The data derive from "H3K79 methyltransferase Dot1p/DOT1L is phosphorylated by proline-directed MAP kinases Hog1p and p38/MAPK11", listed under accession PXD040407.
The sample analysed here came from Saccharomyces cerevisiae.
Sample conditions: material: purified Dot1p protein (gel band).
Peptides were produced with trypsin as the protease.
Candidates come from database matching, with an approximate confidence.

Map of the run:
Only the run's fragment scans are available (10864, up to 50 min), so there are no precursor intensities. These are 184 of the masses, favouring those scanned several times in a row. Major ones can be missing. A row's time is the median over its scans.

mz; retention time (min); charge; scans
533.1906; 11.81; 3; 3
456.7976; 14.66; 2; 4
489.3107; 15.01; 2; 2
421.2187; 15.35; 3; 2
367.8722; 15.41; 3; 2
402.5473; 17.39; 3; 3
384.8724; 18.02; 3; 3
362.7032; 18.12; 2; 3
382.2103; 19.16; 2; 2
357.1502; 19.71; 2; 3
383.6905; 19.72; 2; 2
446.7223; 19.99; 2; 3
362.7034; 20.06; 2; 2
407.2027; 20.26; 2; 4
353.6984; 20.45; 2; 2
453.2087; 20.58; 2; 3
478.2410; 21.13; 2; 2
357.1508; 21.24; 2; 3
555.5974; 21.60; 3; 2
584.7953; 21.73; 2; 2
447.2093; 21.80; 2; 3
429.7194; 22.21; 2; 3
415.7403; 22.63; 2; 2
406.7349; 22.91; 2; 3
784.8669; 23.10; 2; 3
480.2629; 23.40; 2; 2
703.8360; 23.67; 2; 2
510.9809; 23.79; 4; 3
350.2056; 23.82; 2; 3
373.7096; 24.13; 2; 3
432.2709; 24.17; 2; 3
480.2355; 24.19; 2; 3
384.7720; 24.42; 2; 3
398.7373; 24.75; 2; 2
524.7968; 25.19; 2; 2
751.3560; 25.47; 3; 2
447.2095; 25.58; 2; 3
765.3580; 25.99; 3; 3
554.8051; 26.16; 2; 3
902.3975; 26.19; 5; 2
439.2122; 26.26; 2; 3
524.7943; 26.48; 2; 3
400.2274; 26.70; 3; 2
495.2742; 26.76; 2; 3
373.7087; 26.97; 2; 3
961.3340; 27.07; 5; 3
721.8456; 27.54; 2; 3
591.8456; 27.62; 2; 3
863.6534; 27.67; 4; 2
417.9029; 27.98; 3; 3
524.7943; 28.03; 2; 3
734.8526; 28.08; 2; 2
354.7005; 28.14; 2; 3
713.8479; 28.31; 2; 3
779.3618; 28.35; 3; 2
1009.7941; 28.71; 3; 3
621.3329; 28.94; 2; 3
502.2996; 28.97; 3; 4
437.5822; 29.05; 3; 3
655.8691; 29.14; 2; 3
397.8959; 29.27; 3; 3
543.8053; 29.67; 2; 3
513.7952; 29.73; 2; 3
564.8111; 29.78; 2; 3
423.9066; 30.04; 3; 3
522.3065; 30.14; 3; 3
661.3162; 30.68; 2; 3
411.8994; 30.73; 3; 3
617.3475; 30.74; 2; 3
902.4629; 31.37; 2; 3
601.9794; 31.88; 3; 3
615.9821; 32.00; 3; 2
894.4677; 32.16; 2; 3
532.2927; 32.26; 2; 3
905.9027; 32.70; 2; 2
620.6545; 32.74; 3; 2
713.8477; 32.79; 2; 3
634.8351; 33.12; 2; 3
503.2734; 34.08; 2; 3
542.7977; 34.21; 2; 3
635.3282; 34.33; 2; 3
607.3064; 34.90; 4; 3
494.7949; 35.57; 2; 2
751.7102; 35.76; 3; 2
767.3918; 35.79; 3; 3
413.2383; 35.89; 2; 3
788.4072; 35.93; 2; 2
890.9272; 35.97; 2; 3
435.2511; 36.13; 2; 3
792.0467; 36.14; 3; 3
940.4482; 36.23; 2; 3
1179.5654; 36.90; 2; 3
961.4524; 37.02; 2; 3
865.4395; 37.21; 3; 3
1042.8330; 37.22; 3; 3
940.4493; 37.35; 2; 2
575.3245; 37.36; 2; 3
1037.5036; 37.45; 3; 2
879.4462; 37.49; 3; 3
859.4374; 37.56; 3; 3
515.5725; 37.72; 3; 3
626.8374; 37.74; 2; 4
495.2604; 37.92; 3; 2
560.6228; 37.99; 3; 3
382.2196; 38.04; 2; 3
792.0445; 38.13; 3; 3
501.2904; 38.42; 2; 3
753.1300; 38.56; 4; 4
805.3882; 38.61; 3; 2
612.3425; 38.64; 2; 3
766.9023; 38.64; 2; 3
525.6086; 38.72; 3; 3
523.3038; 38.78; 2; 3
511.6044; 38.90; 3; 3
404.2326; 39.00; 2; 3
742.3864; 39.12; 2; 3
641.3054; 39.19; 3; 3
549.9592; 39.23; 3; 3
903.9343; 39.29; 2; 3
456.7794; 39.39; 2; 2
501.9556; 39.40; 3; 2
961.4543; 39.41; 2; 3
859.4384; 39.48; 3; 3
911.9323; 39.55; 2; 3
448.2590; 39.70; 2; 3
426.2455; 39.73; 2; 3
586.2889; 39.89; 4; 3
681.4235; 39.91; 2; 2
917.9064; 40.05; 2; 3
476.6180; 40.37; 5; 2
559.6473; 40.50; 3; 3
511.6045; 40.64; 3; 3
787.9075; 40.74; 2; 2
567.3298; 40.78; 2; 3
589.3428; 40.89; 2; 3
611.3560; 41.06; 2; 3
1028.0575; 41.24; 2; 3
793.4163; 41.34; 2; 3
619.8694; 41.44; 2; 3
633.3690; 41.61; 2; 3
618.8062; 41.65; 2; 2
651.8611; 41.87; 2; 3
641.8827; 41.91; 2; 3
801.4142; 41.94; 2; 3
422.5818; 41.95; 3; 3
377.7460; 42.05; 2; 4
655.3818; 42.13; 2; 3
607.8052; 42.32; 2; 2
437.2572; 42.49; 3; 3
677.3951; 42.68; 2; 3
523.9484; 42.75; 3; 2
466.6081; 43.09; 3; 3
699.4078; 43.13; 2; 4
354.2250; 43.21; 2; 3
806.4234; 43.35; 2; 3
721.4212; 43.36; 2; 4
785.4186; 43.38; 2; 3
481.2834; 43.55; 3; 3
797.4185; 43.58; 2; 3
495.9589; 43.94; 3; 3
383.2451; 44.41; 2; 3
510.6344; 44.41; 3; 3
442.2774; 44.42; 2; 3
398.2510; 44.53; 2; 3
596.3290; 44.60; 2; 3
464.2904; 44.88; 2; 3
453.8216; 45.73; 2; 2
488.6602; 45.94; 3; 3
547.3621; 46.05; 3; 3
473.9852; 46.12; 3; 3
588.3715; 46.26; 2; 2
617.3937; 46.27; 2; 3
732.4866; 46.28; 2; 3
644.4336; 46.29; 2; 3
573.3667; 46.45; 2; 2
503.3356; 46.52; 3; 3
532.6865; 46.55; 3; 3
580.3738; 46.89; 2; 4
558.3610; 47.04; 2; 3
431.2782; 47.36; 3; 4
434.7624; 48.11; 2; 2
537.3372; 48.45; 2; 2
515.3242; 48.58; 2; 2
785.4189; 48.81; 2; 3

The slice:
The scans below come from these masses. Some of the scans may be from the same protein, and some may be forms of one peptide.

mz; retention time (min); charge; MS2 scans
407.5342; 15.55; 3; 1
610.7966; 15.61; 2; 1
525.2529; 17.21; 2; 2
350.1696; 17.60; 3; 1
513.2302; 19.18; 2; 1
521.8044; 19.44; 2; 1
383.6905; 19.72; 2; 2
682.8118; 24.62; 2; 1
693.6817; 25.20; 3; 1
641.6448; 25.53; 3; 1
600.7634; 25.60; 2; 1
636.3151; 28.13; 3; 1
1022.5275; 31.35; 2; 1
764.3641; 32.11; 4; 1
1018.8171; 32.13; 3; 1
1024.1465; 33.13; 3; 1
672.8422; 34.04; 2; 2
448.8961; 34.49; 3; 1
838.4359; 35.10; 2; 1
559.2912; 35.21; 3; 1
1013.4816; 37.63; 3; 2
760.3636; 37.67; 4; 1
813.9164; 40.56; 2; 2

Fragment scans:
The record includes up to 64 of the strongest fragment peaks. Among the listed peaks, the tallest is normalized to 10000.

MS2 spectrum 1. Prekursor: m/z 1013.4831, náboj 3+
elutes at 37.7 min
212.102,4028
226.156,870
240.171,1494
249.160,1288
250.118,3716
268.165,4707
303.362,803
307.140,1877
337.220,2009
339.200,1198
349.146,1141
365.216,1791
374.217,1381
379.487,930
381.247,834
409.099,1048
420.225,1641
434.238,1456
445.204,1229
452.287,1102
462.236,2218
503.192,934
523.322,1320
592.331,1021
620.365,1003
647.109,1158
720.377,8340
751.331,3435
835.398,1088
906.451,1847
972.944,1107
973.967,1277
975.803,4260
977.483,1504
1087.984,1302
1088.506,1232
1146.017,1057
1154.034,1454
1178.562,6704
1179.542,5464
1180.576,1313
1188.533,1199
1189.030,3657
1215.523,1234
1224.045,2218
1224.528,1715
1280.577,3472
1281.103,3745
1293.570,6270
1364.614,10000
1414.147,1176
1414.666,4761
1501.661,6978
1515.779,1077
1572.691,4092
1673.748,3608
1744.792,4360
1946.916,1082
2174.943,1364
Interpreted peaks:
mz,ion
212.102,b2
268.165,internal-PGI
349.146,b4-NH3
365.216,internal-PPGI
374.217,y3
381.247,internal-PGIL
445.204,y8-NH3(2+)
452.287,internal-PGILA
462.236,b5-NH3
523.322,internal-PGILAA
592.331,y5
720.377,y6
751.331,y14(2+)
835.398,y7
906.451,y8
972.944,y19(2+)
977.483,y9
1178.562,y11
1179.542,y23-H2O(2+)
1188.533,y23(2+)
1215.523,y24-NH3(2+)
1224.045,b25(2+)
1280.577,y25(2+)
1293.570,y12
1364.614,y13
1414.147,y28(2+)
1501.661,y14
1572.691,y15
1673.748,y16
1744.792,y17
Peptide call: NPPGILAAMNDSIATAHADSNAADQAFAQR
Est. probability: 99%
Could also be: n/a
Protein: Myosin-3 (MYO3, P36006)

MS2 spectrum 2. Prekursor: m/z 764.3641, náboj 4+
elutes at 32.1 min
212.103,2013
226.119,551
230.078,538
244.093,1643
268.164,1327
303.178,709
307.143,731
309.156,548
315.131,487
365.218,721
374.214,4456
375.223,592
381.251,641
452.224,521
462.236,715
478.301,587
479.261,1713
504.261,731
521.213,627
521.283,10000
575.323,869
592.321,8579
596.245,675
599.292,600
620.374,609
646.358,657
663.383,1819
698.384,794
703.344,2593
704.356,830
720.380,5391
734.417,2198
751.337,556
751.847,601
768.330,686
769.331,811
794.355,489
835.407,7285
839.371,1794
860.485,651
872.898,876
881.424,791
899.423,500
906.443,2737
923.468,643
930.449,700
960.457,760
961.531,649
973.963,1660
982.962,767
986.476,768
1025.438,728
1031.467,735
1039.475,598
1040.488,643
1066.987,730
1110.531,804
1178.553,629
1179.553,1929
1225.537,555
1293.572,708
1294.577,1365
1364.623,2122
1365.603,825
Relative to scan 1, the neutral mass is about 16.00 Da heavier. The peaks in common include that scan's y5, y6, y7, y8, y11, y12, y13 and y14(2+).
Interpreted peaks:
mz,ion
212.103,b2
230.078,internal-ND
244.093,internal-DQ
268.164,internal-PGI
303.178,y2
309.156,b3
315.131,internal-ADQ
365.218,internal-PPGI
374.214,y3
381.251,internal-PGIL
462.236,b5-NH3
478.301,internal-PPGIL
479.261,b5
504.261,y4-NH3
521.283,y4
575.323,b6-NH3
592.321,y5
646.358,b7-NH3
663.383,b7
703.344,y6-NH3
720.380,y6
734.417,b8
751.337,y14(2+)
835.407,y7
872.898,y17(2+)
881.424,b18(2+)
906.443,y8
960.457,y9-NH3
973.963,b20-NH3(2+)
1039.475,b21(2+)
1110.531,b11
1178.553,y11
1179.553,b12-H2O
1293.572,y12
1364.623,y13
Peptide call: NPPGILAAM[Oxidation]NDSIATAHADSNAADQAFAQR
Est. probability: 99%
Could also be: n/a
Protein: Myosin-3 (MYO3, P36006)

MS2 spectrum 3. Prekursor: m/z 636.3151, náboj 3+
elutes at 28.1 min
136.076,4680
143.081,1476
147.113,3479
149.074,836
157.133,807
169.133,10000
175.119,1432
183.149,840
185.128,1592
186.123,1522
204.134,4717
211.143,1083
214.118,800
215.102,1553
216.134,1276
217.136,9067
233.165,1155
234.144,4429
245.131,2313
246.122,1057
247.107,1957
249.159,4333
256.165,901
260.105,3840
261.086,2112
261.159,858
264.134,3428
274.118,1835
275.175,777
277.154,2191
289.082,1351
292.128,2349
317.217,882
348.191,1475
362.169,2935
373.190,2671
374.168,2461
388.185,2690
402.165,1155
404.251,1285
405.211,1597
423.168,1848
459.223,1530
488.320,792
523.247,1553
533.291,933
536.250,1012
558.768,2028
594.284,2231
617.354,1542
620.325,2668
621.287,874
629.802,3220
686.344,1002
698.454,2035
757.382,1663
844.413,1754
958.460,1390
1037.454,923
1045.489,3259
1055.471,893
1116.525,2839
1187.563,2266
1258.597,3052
Interpreted peaks:
mz,ion
136.076,imm. Y
143.081,internal-AA
147.113,y1
157.133,internal-IA-CO
185.128,internal-IA
186.123,y2-H2O
204.134,y2
214.118,internal-AAA
217.136,a2
245.131,b2
249.159,internal-YI-CO
256.165,internal-IAA
260.105,internal-MQ
264.134,internal-QY-CO
277.154,internal-YI
292.128,internal-QY
317.217,y3
348.191,internal-YIA
373.190,b3
404.251,y4
405.211,internal-QYI
423.168,internal-MQY
523.247,y10(2+)
533.291,y5
536.250,b4
558.768,y11(2+)
594.284,y12(2+)
620.325,y6
621.287,y13-NH3(2+)
629.802,y13(2+)
686.344,y14(2+)
757.382,y7
844.413,y8
958.460,y9
1045.489,y10
1116.525,y11
1187.563,y12
1258.597,y13
Peptide call: IMQYIAAASNSHSESIGK
Est. probability: 99%
Could also be: n/a
Protein: Myosin-3 (MYO3, P36006)

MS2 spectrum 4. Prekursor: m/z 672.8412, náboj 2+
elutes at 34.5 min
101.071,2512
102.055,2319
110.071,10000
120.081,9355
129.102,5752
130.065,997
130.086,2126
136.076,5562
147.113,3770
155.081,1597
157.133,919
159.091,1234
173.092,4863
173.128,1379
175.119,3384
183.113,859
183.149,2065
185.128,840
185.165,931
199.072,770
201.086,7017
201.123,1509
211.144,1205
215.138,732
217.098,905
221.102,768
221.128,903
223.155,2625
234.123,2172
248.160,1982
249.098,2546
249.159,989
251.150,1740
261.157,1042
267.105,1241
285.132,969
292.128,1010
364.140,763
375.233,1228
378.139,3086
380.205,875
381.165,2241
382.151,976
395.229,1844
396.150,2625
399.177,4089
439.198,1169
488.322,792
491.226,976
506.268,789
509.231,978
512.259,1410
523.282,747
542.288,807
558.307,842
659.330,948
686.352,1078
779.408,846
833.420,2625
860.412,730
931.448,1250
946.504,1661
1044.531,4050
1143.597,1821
Interpreted peaks:
mz,ion
101.071,imm. Q
110.071,imm. H
120.081,imm. F
129.102,y1-H2O
130.086,y1-NH3
136.076,imm. Y
147.113,y1
223.155,internal-HI-CO
234.123,a2
248.160,y2
251.150,internal-HI
261.157,internal-IF
285.132,internal-FH
292.128,internal-YQ
381.165,b3-H2O
382.151,b3-NH3
395.229,y3
399.177,b3
439.198,internal-FYQ
512.259,b4
523.282,y4
542.288,y8(2+)
659.330,b5
686.352,y5
833.420,y6
946.504,y7
Peptide call: NFHIFYQFTK
Est. probability: 99%
Could also be: n/a
Protein: Myosin-3 (MYO3, P36006) (or a close relative)

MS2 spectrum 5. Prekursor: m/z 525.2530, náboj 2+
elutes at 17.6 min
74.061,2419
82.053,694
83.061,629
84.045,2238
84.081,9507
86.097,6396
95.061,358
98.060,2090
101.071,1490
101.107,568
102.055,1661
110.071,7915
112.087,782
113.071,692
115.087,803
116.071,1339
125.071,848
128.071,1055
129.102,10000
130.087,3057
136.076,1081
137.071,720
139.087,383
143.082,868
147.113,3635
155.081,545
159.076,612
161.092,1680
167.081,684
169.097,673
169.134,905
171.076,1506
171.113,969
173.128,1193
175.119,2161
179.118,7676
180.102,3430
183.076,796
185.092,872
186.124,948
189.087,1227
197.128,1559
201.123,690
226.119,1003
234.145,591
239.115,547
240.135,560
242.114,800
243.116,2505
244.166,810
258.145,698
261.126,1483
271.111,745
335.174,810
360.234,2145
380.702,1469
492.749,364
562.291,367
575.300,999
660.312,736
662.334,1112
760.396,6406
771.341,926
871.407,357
Interpreted peaks:
mz,ion
74.061,imm. T
84.045,imm. Q-NH3
84.081,imm. K-NH3
86.097,imm. L/I
101.071,imm. Q
101.107,imm. K
110.071,imm. H
129.102,y1-H2O
130.087,y1-NH3
147.113,y1
197.128,b2-CH4SO
243.116,b2-H2O
261.126,b2
335.174,y3
492.749,prec-CH4SO(2+)
660.312,y6
771.341,b7
871.407,y8-CH4SO
Peptide call: IM[Oxidation]QTSHGMK selected as M+1
Est. probability: 40%
Could also be: n/a
Protein: Myosin-3 (MYO3, P36006), if the peptide is right

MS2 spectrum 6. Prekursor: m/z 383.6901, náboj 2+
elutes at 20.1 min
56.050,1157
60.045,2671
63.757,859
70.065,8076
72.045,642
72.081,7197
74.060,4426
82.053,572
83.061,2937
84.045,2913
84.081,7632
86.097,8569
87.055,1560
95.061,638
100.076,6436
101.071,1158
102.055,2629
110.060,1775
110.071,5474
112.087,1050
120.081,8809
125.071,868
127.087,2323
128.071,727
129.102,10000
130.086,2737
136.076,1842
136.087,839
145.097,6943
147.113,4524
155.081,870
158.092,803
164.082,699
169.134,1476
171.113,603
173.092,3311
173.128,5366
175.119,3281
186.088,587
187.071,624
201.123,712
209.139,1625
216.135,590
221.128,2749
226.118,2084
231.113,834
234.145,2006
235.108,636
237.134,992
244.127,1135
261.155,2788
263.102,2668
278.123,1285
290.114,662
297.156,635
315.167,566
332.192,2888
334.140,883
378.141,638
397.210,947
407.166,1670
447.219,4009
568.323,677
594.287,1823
Interpreted peaks:
mz,ion
74.060,imm. T
84.081,imm. K-NH3
87.055,imm. N
120.081,imm. F
129.102,y1-H2O
130.086,y1-NH3
145.097,a2
147.113,y1
155.081,b2-H2O
173.092,b2
244.127,y2-NH3
261.155,y2
315.167,y3-NH3
332.192,y3
334.140,internal-FDA
447.219,y4
594.287,y5
Peptide call: ATFDANK
Est. probability: 99%
Could also be: n/a
Protein: Myosin-3 (MYO3, P36006)

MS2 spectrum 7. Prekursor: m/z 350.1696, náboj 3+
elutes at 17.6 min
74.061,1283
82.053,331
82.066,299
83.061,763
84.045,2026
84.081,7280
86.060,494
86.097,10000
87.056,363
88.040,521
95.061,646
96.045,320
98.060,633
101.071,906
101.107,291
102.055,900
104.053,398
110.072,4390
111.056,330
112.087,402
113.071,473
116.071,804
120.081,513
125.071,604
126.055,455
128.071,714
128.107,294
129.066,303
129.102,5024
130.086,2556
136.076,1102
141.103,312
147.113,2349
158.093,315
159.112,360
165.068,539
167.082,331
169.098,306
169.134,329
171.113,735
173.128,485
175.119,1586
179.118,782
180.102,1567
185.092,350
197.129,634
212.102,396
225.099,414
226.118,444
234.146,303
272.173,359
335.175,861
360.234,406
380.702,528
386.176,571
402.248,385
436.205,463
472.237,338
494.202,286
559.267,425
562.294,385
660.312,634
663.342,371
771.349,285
Interpreted peaks:
mz,ion
74.061,y1(2+)
84.045,imm. Q-NH3
84.081,imm. K-NH3
86.097,imm. L/I
101.071,imm. Q
101.107,imm. K
104.053,imm. M
110.072,imm. H
129.102,y1-H2O
130.086,y1-NH3
147.113,y1
197.129,b2-CH4SO
335.175,y3
386.176,b7(2+)
472.237,y4
559.267,y5
660.312,y6
771.349,b7
Peptide call: IM[Oxidation]QTSHGMK
Est. probability: 98%
Could also be: n/a
Protein: Myosin-3 (MYO3, P36006)

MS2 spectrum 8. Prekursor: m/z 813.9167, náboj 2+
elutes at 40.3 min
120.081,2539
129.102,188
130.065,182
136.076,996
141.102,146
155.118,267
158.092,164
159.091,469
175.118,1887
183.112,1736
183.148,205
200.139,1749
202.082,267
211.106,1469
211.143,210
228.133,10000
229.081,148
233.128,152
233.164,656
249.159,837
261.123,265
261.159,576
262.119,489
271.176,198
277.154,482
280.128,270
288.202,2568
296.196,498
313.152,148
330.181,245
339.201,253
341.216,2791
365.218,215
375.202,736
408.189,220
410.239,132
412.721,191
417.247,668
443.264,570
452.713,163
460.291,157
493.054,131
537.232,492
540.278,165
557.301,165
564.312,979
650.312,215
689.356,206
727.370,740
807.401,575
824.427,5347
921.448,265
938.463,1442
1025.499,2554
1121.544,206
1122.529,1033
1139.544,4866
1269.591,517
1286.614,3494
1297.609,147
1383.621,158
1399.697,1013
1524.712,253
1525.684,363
Interpreted peaks:
mz,ion
120.081,imm. F
136.076,imm. Y
158.092,y1-NH3
175.118,y1
200.139,a2
202.082,internal-NS
211.106,b2-NH3
228.133,b2
233.128,internal-PY-CO
233.164,internal-LF-CO
261.123,internal-PY
261.159,internal-LF
262.119,internal-FN
271.176,y2-NH3
288.202,y2
341.216,b3
375.202,internal-NLF
408.189,internal-PYF
412.721,y6(2+)
417.247,y3
537.232,internal-PYFE
564.312,y4
650.312,internal-PYFEL
689.356,b6
727.370,y5
807.401,y6-NH3
824.427,y6
921.448,y7-NH3
938.463,y7
1025.499,y8
1139.544,y9
1269.591,y10-NH3
1286.614,y10
1399.697,y11
Peptide call: LNLFNSNPYFELR
Est. probability: 99%
Could also be: n/a
Protein: Myosin-3 (MYO3, P36006)

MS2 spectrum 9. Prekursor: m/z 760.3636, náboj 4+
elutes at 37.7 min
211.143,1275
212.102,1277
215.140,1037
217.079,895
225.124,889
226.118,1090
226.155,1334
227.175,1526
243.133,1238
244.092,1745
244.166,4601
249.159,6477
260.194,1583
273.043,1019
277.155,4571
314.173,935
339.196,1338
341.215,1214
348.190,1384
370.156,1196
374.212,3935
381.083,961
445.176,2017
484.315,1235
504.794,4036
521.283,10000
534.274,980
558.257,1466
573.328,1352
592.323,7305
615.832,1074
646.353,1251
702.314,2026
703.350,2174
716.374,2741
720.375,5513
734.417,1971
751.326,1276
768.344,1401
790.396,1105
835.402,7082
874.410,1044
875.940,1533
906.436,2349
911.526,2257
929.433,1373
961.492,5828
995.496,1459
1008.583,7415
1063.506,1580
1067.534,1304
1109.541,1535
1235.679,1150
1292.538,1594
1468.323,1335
Same neutral mass as scan 1, in a different charge state and at about the same time. Shared peaks include that scan's b2, y3, y5, y6, y7 and y8.
Interpreted peaks:
mz,ion
212.102,b2
374.212,y3
521.283,y4
592.323,y5
646.353,b7-NH3
703.350,y6-NH3
720.375,y6
734.417,b8
835.402,y7
906.436,y8
929.433,y18(2+)
961.492,b10-H2O
Peptide call: NPPGILAAMNDSIATAHADSNAADQAFAQR
Est. probability: 90%
Could also be: n/a
Protein: Myosin-3 (MYO3, P36006)

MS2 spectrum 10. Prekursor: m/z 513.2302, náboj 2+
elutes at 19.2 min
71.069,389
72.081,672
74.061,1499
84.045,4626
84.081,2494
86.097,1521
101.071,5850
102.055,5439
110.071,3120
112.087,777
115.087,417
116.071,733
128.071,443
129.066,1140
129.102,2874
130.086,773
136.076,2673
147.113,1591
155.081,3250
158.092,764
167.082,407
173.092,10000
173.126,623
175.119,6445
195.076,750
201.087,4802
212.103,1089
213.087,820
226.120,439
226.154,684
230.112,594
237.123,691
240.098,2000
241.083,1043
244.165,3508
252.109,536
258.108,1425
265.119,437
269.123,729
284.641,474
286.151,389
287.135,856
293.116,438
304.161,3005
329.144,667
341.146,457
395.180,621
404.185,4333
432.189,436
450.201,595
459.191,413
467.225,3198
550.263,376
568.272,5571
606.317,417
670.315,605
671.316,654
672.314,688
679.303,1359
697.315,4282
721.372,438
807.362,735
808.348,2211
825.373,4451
Interpreted peaks:
mz,ion
74.061,imm. T
84.045,imm. E-H2O
101.071,imm. Q
102.055,imm. E
112.087,imm. R-NH3
136.076,imm. Y
158.092,y1-NH3
173.092,a2
175.119,y1
201.087,b2
230.112,internal-EQ-CO
237.123,internal-TY-CO
240.098,internal-EQ-H2O
258.108,internal-EQ
265.119,internal-TY
284.641,y4(2+)
286.151,y2-H2O
287.135,y2-NH3
293.116,internal-YE
304.161,y2
329.144,b3
404.185,y6-H2O(2+)
450.201,y3-NH3
467.225,y3
550.263,y4-H2O
568.272,y4
679.303,y5-H2O
697.315,y5
807.362,y6-H2O
808.348,y6-NH3
825.373,y6
Peptide call: AEQETYER
Est. probability: 99%
Could also be: n/a
Protein: Myosin-3 (MYO3, P36006)

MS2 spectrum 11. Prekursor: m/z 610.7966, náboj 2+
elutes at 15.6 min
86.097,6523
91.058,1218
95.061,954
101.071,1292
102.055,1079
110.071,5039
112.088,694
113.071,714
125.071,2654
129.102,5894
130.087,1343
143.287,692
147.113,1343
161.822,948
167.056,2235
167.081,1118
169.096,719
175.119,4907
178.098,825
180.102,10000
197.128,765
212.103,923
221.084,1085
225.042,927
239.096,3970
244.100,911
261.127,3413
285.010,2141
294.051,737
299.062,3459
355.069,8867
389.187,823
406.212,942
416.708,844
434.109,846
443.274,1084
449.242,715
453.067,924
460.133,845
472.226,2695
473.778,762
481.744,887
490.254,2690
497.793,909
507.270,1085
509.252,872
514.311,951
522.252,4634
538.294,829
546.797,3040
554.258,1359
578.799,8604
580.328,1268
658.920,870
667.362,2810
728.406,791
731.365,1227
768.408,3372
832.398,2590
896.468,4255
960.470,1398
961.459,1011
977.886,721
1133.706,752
Against scan 7, this peptide measures about 172.09 Da heavier. Shifted by that mass: that scan's y3 to 507.270 (y4 here), y5 to 731.365 (y6 here), y6 to 832.398 (y7 here).
Interpreted peaks:
mz,ion
86.097,imm. L/I
101.071,imm. Q
110.071,imm. H
112.088,imm. R-NH3
175.119,y1
197.128,b2-CH4SO
261.127,b2
389.187,b3
416.708,y7(2+)
443.274,y4-CH4SO
472.226,b4-H2O
507.270,y4
554.258,y9(2+)
578.799,prec-CH4SO(2+)
580.328,y5-CH4SO
667.362,y6-CH4SO
731.365,y6
768.408,y7-CH4SO
832.398,y7
896.468,y8-CH4SO
960.470,y8
Peptide call: IM[Oxidation]QTSHGM[Oxidation]KR
Est. probability: 99%
Could also be: n/a
Protein: Myosin-3 (MYO3, P36006)

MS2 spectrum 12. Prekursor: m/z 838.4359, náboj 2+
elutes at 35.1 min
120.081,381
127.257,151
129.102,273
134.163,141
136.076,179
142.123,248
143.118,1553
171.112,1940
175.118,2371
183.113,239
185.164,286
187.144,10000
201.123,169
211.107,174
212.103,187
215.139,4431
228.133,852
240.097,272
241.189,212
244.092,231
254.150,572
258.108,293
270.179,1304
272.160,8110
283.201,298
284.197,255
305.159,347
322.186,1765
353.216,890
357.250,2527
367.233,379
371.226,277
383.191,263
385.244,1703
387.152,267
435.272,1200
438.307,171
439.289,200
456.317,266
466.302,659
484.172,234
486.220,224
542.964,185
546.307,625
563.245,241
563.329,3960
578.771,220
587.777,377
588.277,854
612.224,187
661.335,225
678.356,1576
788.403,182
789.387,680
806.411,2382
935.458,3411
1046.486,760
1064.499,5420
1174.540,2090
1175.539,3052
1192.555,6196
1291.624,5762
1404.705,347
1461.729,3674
Interpreted peaks:
mz,ion
120.081,imm. F
143.118,internal-IG-CO
171.112,internal-IG
175.118,y1
187.144,a2
215.139,b2
228.133,internal-VQ
240.097,internal-QE-H2O
244.092,internal-QD
254.150,b3-H2O
258.108,internal-QE
270.179,internal-GLV
272.160,b3
284.197,internal-IGL
305.159,y2-NH3
322.186,y2
357.250,a4
367.233,b4-H2O
385.244,b4
387.152,internal-QEE
435.272,y3
466.302,b5-H2O
486.220,internal-VQEE
546.307,y4-NH3
563.329,y4
587.777,y9-H2O(2+)
661.335,y5-NH3
678.356,y5
788.403,y6-H2O
789.387,y6-NH3
806.411,y6
935.458,y7
1046.486,y8-H2O
1064.499,y8
1174.540,y9-H2O
1175.539,y9-NH3
1192.555,y9
1291.624,y10
1404.705,y11
1461.729,y12
Peptide call: TIGLVQEEQDQIFR
Est. probability: 99%
Could also be: n/a
Protein: Myosin-3 (MYO3, P36006)

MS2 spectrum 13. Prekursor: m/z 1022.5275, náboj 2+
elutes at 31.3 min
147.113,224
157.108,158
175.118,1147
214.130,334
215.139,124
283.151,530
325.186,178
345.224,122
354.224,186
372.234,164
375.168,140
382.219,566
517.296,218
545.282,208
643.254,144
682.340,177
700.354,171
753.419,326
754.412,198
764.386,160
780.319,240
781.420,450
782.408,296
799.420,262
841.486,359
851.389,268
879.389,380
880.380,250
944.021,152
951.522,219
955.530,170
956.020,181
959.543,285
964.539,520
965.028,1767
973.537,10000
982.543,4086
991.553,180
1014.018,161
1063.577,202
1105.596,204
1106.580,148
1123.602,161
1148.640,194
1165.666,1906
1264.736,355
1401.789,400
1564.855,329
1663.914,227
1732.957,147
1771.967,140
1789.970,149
Interpreted peaks:
mz,ion
157.108,y1-H2O
175.118,y1
214.130,b2
283.151,b3-H3PO4
325.186,internal-PLN
345.224,y3
382.219,b4-H3PO4
545.282,b5-H3PO4
643.254,b5
682.340,b6-H3PO4
700.354,b12(2+)
780.319,b6
841.486,y8
851.389,a7
879.389,b7
955.530,y9
973.537,prec-H3PO4(2+)
991.553,b9-H3PO4
1014.018,prec-NH3(2+)
1105.596,b10-H3PO4
1148.640,y11-NH3
1165.666,y11
1264.736,y12
1401.789,y13
1564.855,y14
1663.914,y15
1732.957,y16-H3PO4
1771.967,b17-H3PO4
1789.970,y17-H3PO4
Peptide call: RGS[Phospho]VYHVPLNPVQATAVR
Est. probability: 99%
Could also be: n/a
Protein: Myosin-3 (MYO3, P36006)

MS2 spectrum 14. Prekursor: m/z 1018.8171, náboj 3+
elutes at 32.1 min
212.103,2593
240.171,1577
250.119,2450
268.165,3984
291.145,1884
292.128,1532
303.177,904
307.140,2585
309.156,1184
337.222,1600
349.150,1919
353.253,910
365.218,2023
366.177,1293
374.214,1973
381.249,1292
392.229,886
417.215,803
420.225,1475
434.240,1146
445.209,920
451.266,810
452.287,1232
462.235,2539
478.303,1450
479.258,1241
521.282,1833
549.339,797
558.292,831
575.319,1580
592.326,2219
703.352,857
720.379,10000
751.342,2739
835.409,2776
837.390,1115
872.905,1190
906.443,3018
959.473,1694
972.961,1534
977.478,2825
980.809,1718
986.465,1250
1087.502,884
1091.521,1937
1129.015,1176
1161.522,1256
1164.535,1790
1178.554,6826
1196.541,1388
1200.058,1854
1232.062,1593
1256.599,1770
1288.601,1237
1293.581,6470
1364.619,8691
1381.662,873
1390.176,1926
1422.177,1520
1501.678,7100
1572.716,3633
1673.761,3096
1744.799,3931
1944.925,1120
Same neutral mass as scan 2, at another charge and at about the same time. The peaks in common include that scan's y6, y7, y8, y11, y12, y13, y14(2+) and y17(2+).
Interpreted peaks:
mz,ion
212.103,b2
268.165,internal-PGI
291.145,b3-H2O
292.128,b3-NH3
303.177,y2
309.156,b3
349.150,b4-NH3
365.218,internal-PPGI
366.177,b4
374.214,y3
381.249,internal-PGIL
445.209,y8-NH3(2+)
451.266,a5
452.287,internal-PGILA
462.235,b5-NH3
478.303,internal-PPGIL
479.258,b5
521.282,y4
549.339,internal-PPGILA
575.319,b6-NH3
703.352,y6-NH3
720.379,y6
751.342,y14(2+)
835.409,y7
837.390,y16(2+)
872.905,y17(2+)
906.443,y8
959.473,y9-H2O
972.961,y19(2+)
977.478,y9
1087.502,y21(2+)
1091.521,y10
1161.522,y11-NH3
1164.535,y23-CH4SO(2+)
1178.554,y11
1196.541,y23(2+)
1232.062,b25(2+)
1256.599,y25-CH4SO(2+)
1288.601,y25(2+)
1293.581,y12
1364.619,y13
1390.176,y28-CH4SO(2+)
1422.177,y28(2+)
1501.678,y14
1572.716,y15
1673.761,y16
1744.799,y17
1944.925,y19
Peptide call: NPPGILAAM[Oxidation]NDSIATAHADSNAADQAFAQR
Est. probability: 99%
Could also be: n/a
Protein: Myosin-3 (MYO3, P36006)

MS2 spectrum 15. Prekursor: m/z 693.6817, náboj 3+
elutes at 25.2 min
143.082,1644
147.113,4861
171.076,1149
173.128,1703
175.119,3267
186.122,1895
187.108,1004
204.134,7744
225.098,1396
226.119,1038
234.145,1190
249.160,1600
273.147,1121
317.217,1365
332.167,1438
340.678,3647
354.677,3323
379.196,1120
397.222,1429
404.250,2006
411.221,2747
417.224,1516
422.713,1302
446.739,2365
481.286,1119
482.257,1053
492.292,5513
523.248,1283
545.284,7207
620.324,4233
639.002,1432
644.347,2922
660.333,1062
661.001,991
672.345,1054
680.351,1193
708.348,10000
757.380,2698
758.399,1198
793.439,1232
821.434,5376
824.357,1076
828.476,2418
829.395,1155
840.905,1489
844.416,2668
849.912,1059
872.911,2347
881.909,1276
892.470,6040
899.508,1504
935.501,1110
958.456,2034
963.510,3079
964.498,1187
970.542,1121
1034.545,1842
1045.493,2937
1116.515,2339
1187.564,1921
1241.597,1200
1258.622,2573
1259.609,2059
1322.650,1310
Relative to scan 3, this peptide measures about 172.10 Da heavier. Recurring here: that scan's y6, y7, y8, y9, y10, y10(2+), y11 and y12. Moved by the same mass: that scan's b2 to 417.224 (b3 here), b3 to 545.284 (b4 here), b4 to 708.348 (b5 here).
Interpreted peaks:
mz,ion
143.082,internal-AA
147.113,y1
186.122,y2-H2O
187.108,y2-NH3
204.134,y2
225.098,internal-SH
273.147,b4(2+)
317.217,y3
354.677,b5(2+)
379.196,y7(2+)
404.250,y4
411.221,b6(2+)
417.224,b3
422.713,y8(2+)
446.739,b7(2+)
481.286,b4-CH4SO
482.257,b8(2+)
523.248,y10(2+)
545.284,b4
620.324,y6
644.347,b5-CH4SO
672.345,prec-CH4SO(3+)
680.351,a5
708.348,b5
757.380,y7
793.439,a6
821.434,b6
828.476,b7-CH4SO
829.395,b15-H2O(2+)
844.416,y8
872.911,b16-H2O(2+)
881.909,b16(2+)
892.470,b7
899.508,b8-CH4SO
958.456,y9
963.510,b8
970.542,b9-CH4SO
1034.545,b9
1045.493,y10
1116.515,y11
1187.564,y12
1322.650,b12
Peptide call: RIM[Oxidation]QYIAAASNSHSESIGK
Est. probability: 99%
Could also be: n/a
Protein: Myosin-3 (MYO3, P36006)

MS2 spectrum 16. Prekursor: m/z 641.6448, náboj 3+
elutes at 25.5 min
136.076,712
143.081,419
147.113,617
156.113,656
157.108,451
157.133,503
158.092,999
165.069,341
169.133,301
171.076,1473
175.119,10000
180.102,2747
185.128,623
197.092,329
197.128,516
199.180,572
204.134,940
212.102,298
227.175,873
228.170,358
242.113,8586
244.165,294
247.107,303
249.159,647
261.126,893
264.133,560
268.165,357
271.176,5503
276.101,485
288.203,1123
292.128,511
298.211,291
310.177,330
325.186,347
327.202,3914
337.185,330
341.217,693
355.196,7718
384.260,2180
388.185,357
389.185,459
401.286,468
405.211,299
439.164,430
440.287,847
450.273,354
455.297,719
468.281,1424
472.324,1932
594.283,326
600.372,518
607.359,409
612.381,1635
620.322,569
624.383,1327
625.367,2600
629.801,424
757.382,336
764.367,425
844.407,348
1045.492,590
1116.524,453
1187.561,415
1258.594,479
Compared with scan 3, this peptide measures about 15.99 Da heavier. Shared peaks include that scan's y7, y8, y10, y11, y12, y12(2+), y13 and y13(2+). Shifted by that mass: scan 3's b2 to 261.126, b3 to 389.185.
Interpreted peaks:
mz,ion
136.076,imm. Y
147.113,y1
197.128,b2-CH4SO
204.134,y2
261.126,b2
325.186,b3-CH4SO
389.185,b3
594.283,y12(2+)
620.322,y6
629.801,y13(2+)
757.382,y7
844.407,y8
1045.492,y10
1116.524,y11
1187.561,y12
1258.594,y13
Peptide call: IM[Oxidation]QYIAAASNSHSESIGK
Est. probability: 90%
Could also be: n/a
Protein: Myosin-3 (MYO3, P36006)

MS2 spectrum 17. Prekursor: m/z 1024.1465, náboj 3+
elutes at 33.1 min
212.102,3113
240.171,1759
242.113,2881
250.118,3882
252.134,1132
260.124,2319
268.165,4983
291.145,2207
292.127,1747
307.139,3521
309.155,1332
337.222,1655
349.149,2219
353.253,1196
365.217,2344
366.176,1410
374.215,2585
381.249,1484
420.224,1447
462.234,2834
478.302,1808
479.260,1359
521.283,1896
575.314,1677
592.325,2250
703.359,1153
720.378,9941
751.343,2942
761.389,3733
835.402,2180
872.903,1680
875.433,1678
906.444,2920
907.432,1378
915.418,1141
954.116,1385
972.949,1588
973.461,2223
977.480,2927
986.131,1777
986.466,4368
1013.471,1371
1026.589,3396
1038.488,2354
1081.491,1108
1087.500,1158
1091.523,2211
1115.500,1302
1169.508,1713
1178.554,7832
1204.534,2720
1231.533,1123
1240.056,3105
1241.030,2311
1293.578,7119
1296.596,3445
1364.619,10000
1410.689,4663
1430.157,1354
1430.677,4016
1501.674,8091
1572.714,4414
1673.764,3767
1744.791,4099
Relative to scan 1, this peptide measures about 31.99 Da heavier. The peaks in common include scan 1's y12, y13, y14, y14(2+), y15, y16, y17 and y19(2+). Shifted by that mass, divided by the ion's charge: scan 1's b25(2+) to 1240.056, y23(2+) to 1204.534, y25(2+) to 1296.596, y28(2+) to 1430.157.
Interpreted peaks:
mz,ion
212.102,b2
252.134,internal-PPG
268.165,internal-PGI
291.145,b3-H2O
292.127,b3-NH3
309.155,b3
349.149,b4-NH3
365.217,internal-PPGI
366.176,b4
374.215,y3
381.249,internal-PGIL
462.234,b5-NH3
478.302,internal-PPGIL
479.260,b5
521.283,y4
575.314,b6-NH3
592.325,y5
703.359,y6-NH3
720.378,y6
751.343,y14(2+)
835.402,y7
872.903,y17(2+)
906.444,y8
972.949,y19(2+)
977.480,y9
986.131,y29(3+)
986.466,y29(3+) iso1
1038.488,b21-H2O(2+)
1087.500,y21(2+)
1091.523,y10
1178.554,y11
1204.534,y23(2+)
1231.533,b25-NH3(2+)
1240.056,b25(2+)
1293.578,y12
1296.596,y25(2+)
1364.619,y13
1430.157,y28(2+)
1501.674,y14
1572.714,y15
1673.764,y16
1744.791,y17
Peptide call: NPPGILAAM[Dioxidation]NDSIATAHADSNAADQAFAQR
Est. probability: 90%
Could also be: n/a
Protein: Myosin-3 (MYO3, P36006)

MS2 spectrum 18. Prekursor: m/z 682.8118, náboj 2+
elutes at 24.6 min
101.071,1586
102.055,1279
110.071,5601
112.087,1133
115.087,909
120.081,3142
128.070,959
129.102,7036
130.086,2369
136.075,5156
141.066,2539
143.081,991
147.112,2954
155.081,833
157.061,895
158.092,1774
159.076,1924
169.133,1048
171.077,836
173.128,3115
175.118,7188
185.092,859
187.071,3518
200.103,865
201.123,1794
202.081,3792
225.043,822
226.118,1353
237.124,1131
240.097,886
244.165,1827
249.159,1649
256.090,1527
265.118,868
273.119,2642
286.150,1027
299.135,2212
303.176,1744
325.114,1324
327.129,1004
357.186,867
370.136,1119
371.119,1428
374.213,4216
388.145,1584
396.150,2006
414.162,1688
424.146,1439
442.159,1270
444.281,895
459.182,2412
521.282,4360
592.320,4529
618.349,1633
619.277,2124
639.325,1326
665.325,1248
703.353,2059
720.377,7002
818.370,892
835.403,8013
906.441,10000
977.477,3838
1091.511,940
Compared with scan 9, the neutral mass is about 1673.82 Da lighter. Recurring here: scan 9's y3, y4, y5, y6, y7 and y8.
Interpreted peaks:
mz,ion
101.071,imm. Q
112.087,imm. R-NH3
115.087,internal-AA-CO
120.081,imm. F
143.081,internal-AA
158.092,y1-NH3
159.076,a2
175.118,y1
187.071,b2
200.103,internal-QA
202.081,internal-SN
256.090,b3-H2O
273.119,internal-SNA
286.150,y2-NH3
303.176,y2
357.186,y3-NH3
370.136,b4-H2O
371.119,b4-NH3
374.213,y3
388.145,b4
442.159,b5-NH3
459.182,b5
521.282,y4
592.320,y5
703.353,y6-NH3
720.377,y6
818.370,y7-NH3
835.403,y7
906.441,y8
977.477,y9
1091.511,y10
Peptide call: ADSNAADQAFAQR
Est. probability: 99%
Could also be: n/a
Protein: Myosin-3 (MYO3, P36006) (or a close relative)

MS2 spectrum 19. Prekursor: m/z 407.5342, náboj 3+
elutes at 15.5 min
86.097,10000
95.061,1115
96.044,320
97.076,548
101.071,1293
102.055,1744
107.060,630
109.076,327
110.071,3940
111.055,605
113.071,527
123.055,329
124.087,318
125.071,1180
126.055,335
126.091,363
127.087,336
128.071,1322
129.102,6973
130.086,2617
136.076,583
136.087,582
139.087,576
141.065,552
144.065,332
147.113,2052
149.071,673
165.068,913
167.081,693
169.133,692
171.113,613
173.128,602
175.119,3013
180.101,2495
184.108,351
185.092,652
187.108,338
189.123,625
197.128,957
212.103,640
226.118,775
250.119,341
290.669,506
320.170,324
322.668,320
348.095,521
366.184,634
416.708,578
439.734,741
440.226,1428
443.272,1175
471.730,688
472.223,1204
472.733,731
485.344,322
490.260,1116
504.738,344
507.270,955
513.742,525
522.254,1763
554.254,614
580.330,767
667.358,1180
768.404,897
Same neutral mass as scan 11, in a different charge state and at about the same time. Shared peaks include scan 11's y1, y4, y7(2+) and y9(2+).
Interpreted peaks:
mz,ion
86.097,imm. L/I
101.071,imm. Q
110.071,imm. H
175.119,y1
197.128,b2-CH4SO
290.669,y5-CH4SO(2+)
322.668,y5(2+)
366.184,y6(2+)
416.708,y7(2+)
443.272,y4-CH4SO
471.730,y8-H2O(2+)
472.223,b4-H2O
507.270,y4
522.254,y9-CH4SO(2+)
554.254,y9(2+)
580.330,y5-CH4SO
667.358,y6-CH4SO
Peptide call: IM[Oxidation]QTSHGM[Oxidation]KR
Est. probability: 99%
Could also be: n/a
Protein: Myosin-3 (MYO3, P36006)

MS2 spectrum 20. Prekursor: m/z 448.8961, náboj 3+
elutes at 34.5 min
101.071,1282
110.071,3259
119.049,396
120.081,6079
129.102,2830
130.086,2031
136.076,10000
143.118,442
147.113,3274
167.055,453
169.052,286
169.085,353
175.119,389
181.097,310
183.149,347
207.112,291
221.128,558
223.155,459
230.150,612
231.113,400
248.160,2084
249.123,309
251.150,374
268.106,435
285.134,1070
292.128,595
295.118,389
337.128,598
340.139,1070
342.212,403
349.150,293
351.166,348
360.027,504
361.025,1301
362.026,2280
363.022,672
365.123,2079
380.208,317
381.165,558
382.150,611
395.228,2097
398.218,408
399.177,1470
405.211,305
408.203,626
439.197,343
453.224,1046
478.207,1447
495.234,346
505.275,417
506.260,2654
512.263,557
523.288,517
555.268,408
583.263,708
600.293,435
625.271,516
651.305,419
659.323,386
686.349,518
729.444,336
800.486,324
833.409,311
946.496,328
The same neutral mass as scan 4, at another charge and at about the same time. Recurring here: scan 4's b5, y1, y2, y3, y4, y5, y6 and y7.
Interpreted peaks:
mz,ion
101.071,imm. Q
110.071,imm. H
120.081,imm. F
129.102,y1-H2O
130.086,y1-NH3
136.076,imm. Y
147.113,y1
221.128,internal-FT-CO
223.155,internal-HI-CO
230.150,y2-H2O
231.113,internal-FT-H2O
248.160,y2
249.123,internal-FT
251.150,internal-HI
285.134,internal-FH
292.128,internal-YQ
381.165,b3-H2O
382.150,b3-NH3
395.228,y3
398.218,internal-FHI
399.177,b3
408.203,y6-H2O(2+)
439.197,internal-FYQ
495.234,b4-NH3
505.275,y4-H2O
506.260,y4-NH3
512.263,b4
523.288,y4
659.323,b5
686.349,y5
833.409,y6
946.496,y7
Peptide call: NFHIFYQFTK
Est. probability: 99%
Could also be: n/a
Protein: Myosin-3 (MYO3, P36006) (or a close relative)

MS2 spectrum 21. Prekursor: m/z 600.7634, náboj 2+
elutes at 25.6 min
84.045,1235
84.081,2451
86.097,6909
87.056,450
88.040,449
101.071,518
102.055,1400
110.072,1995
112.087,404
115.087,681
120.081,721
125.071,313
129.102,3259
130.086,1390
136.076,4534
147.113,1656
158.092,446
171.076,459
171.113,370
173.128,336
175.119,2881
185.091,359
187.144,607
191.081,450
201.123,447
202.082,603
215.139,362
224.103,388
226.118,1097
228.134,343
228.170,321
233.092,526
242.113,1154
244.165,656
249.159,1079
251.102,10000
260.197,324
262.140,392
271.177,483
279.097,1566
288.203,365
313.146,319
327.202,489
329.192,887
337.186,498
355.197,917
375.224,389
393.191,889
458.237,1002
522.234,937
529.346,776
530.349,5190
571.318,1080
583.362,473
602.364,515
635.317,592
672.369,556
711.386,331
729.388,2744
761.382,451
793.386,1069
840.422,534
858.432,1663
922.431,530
Interpreted peaks:
mz,ion
84.045,imm. E-H2O
86.097,imm. L/I
88.040,a1
102.055,imm. E
112.087,imm. R-NH3
136.076,imm. Y
158.092,y1-NH3
175.119,y1
251.102,a2
279.097,b2
329.192,y3-CH4SO
393.191,y3
458.237,y4-CH4SO
522.234,y4
571.318,y5-CH4SO
635.317,y5
672.369,y6-CH4SO
729.388,y7-CH4SO
793.386,y7
858.432,y8-CH4SO
922.431,y8
Peptide call: DYEGTLEAM[Oxidation]R
Est. probability: 99%
Could also be: n/a
Protein: Myosin-3 (MYO3, P36006)

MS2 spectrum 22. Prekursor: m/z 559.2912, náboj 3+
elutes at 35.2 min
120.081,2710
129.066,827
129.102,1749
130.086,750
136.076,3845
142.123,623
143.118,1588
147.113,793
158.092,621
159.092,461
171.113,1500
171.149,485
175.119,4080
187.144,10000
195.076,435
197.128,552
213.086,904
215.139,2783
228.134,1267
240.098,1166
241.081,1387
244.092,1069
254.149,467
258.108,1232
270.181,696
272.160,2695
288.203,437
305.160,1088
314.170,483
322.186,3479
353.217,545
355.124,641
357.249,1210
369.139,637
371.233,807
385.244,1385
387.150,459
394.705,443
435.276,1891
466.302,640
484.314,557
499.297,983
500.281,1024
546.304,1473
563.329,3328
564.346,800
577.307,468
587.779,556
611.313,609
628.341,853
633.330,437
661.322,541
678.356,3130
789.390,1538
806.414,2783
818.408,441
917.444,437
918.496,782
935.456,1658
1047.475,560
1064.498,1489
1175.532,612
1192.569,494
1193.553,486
The same neutral mass as scan 12, at another charge and at about the same time. Shared peaks include that scan's y1, y2, y3, y4, y5, y6, y7 and y8.
Interpreted peaks:
mz,ion
120.081,imm. F
143.118,internal-IG-CO
158.092,y1-NH3
171.113,internal-IG
175.119,y1
187.144,a2
197.128,b2-H2O
215.139,b2
228.134,internal-VQ
240.098,internal-QE-H2O
244.092,internal-QD
254.149,b3-H2O
258.108,internal-QE
270.181,internal-GLV
272.160,b3
305.160,y2-NH3
322.186,y2
357.249,a4
369.139,internal-QEE-H2O
385.244,b4
387.150,internal-QEE
394.705,y6-H2O(2+)
435.276,y3
466.302,b5-H2O
484.314,b5
546.304,y4-NH3
563.329,y4
587.779,y9-H2O(2+)
678.356,y5
789.390,y6-NH3
806.414,y6
917.444,y7-H2O
935.456,y7
1047.475,y8-NH3
1064.498,y8
1175.532,y9-NH3
Peptide call: TIGLVQEEQDQIFR
Est. probability: 99%
Could also be: n/a
Protein: Myosin-3 (MYO3, P36006)

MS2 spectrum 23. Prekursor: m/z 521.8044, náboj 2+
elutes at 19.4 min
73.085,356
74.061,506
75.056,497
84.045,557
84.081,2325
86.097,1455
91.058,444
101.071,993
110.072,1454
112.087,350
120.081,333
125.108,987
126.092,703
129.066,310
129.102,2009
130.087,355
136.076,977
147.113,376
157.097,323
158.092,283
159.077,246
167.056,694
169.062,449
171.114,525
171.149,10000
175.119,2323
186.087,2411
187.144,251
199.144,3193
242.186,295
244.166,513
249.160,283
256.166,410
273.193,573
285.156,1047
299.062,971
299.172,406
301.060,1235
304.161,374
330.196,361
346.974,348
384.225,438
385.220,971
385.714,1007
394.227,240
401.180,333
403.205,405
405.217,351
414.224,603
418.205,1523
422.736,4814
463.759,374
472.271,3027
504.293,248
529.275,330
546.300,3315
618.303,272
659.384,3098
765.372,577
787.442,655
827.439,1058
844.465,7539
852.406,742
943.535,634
Interpreted peaks:
mz,ion
84.045,imm. E-H2O
84.081,imm. K-NH3
86.097,imm. L/I
101.071,imm. Q
112.087,imm. R-NH3
129.102,internal-VG-CO
157.097,internal-VG
158.092,y1-NH3
171.149,a2
175.119,y1
186.087,internal-GQ
199.144,b2
242.186,internal-IK
256.166,b3
285.156,internal-VGQ
299.172,internal-GQI
304.161,y2
330.196,y5(2+)
384.225,b4
385.220,y6-H2O(2+)
385.714,y6-NH3(2+)
394.227,y6(2+)
401.180,y3-NH3
414.224,y7-NH3(2+)
418.205,y3
422.736,y7(2+)
463.759,y8-NH3(2+)
472.271,y8(2+)
529.275,y4-NH3
546.300,y4
659.384,y5
787.442,y6
827.439,y7-NH3
844.465,y7
943.535,y8
Peptide call: VVGQIKNER
Est. probability: 99%
Could also be: n/a
Protein: Myosin-3 (MYO3, P36006)

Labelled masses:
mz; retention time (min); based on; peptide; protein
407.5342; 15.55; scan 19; IM[Oxidation]QTSHGM[Oxidation]KR; MYO3
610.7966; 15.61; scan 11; IM[Oxidation]QTSHGM[Oxidation]KR; MYO3
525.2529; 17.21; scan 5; IM[Oxidation]QTSHGMK selected as M+1 (only a guess); MYO3, if the peptide is right
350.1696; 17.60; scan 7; IM[Oxidation]QTSHGMK; MYO3
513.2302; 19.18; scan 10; AEQETYER; MYO3
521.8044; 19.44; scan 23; VVGQIKNER; MYO3
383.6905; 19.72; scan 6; ATFDANK; MYO3
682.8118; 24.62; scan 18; ADSNAADQAFAQR; MYO3 (or a close relative)
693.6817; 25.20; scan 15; RIM[Oxidation]QYIAAASNSHSESIGK; MYO3
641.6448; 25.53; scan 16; IM[Oxidation]QYIAAASNSHSESIGK; MYO3
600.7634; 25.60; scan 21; DYEGTLEAM[Oxidation]R; MYO3
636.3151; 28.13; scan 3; IMQYIAAASNSHSESIGK; MYO3
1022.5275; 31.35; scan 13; RGS[Phospho]VYHVPLNPVQATAVR; MYO3
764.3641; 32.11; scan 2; NPPGILAAM[Oxidation]NDSIATAHADSNAADQAFAQR; MYO3
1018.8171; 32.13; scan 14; NPPGILAAM[Oxidation]NDSIATAHADSNAADQAFAQR; MYO3
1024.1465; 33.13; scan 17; NPPGILAAM[Dioxidation]NDSIATAHADSNAADQAFAQR; MYO3
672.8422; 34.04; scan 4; NFHIFYQFTK; MYO3 (or a close relative)
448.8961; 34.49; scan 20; NFHIFYQFTK; MYO3 (or a close relative)
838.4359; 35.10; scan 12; TIGLVQEEQDQIFR; MYO3
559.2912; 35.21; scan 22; TIGLVQEEQDQIFR; MYO3
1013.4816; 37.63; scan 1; NPPGILAAMNDSIATAHADSNAADQAFAQR; MYO3
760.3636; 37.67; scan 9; NPPGILAAMNDSIATAHADSNAADQAFAQR; MYO3
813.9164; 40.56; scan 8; LNLFNSNPYFELR; MYO3

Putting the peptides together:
- Scans 1, 2, 3, 4, 6, 7, 8, 9, 10, 11, 12, 13, 14, 15, 16, 17, 18, 19, 20, 21, 22 and 23: 14 peptides of Myosin-3 (MYO3, P36006). These scans cover residues 26-32, 141-159, 217-235, 272-295, 346-372, 444-451 and 475-517 of its 1272 residues. 2 of the peptides could also come from a close relative. Scan 5 may belong here too.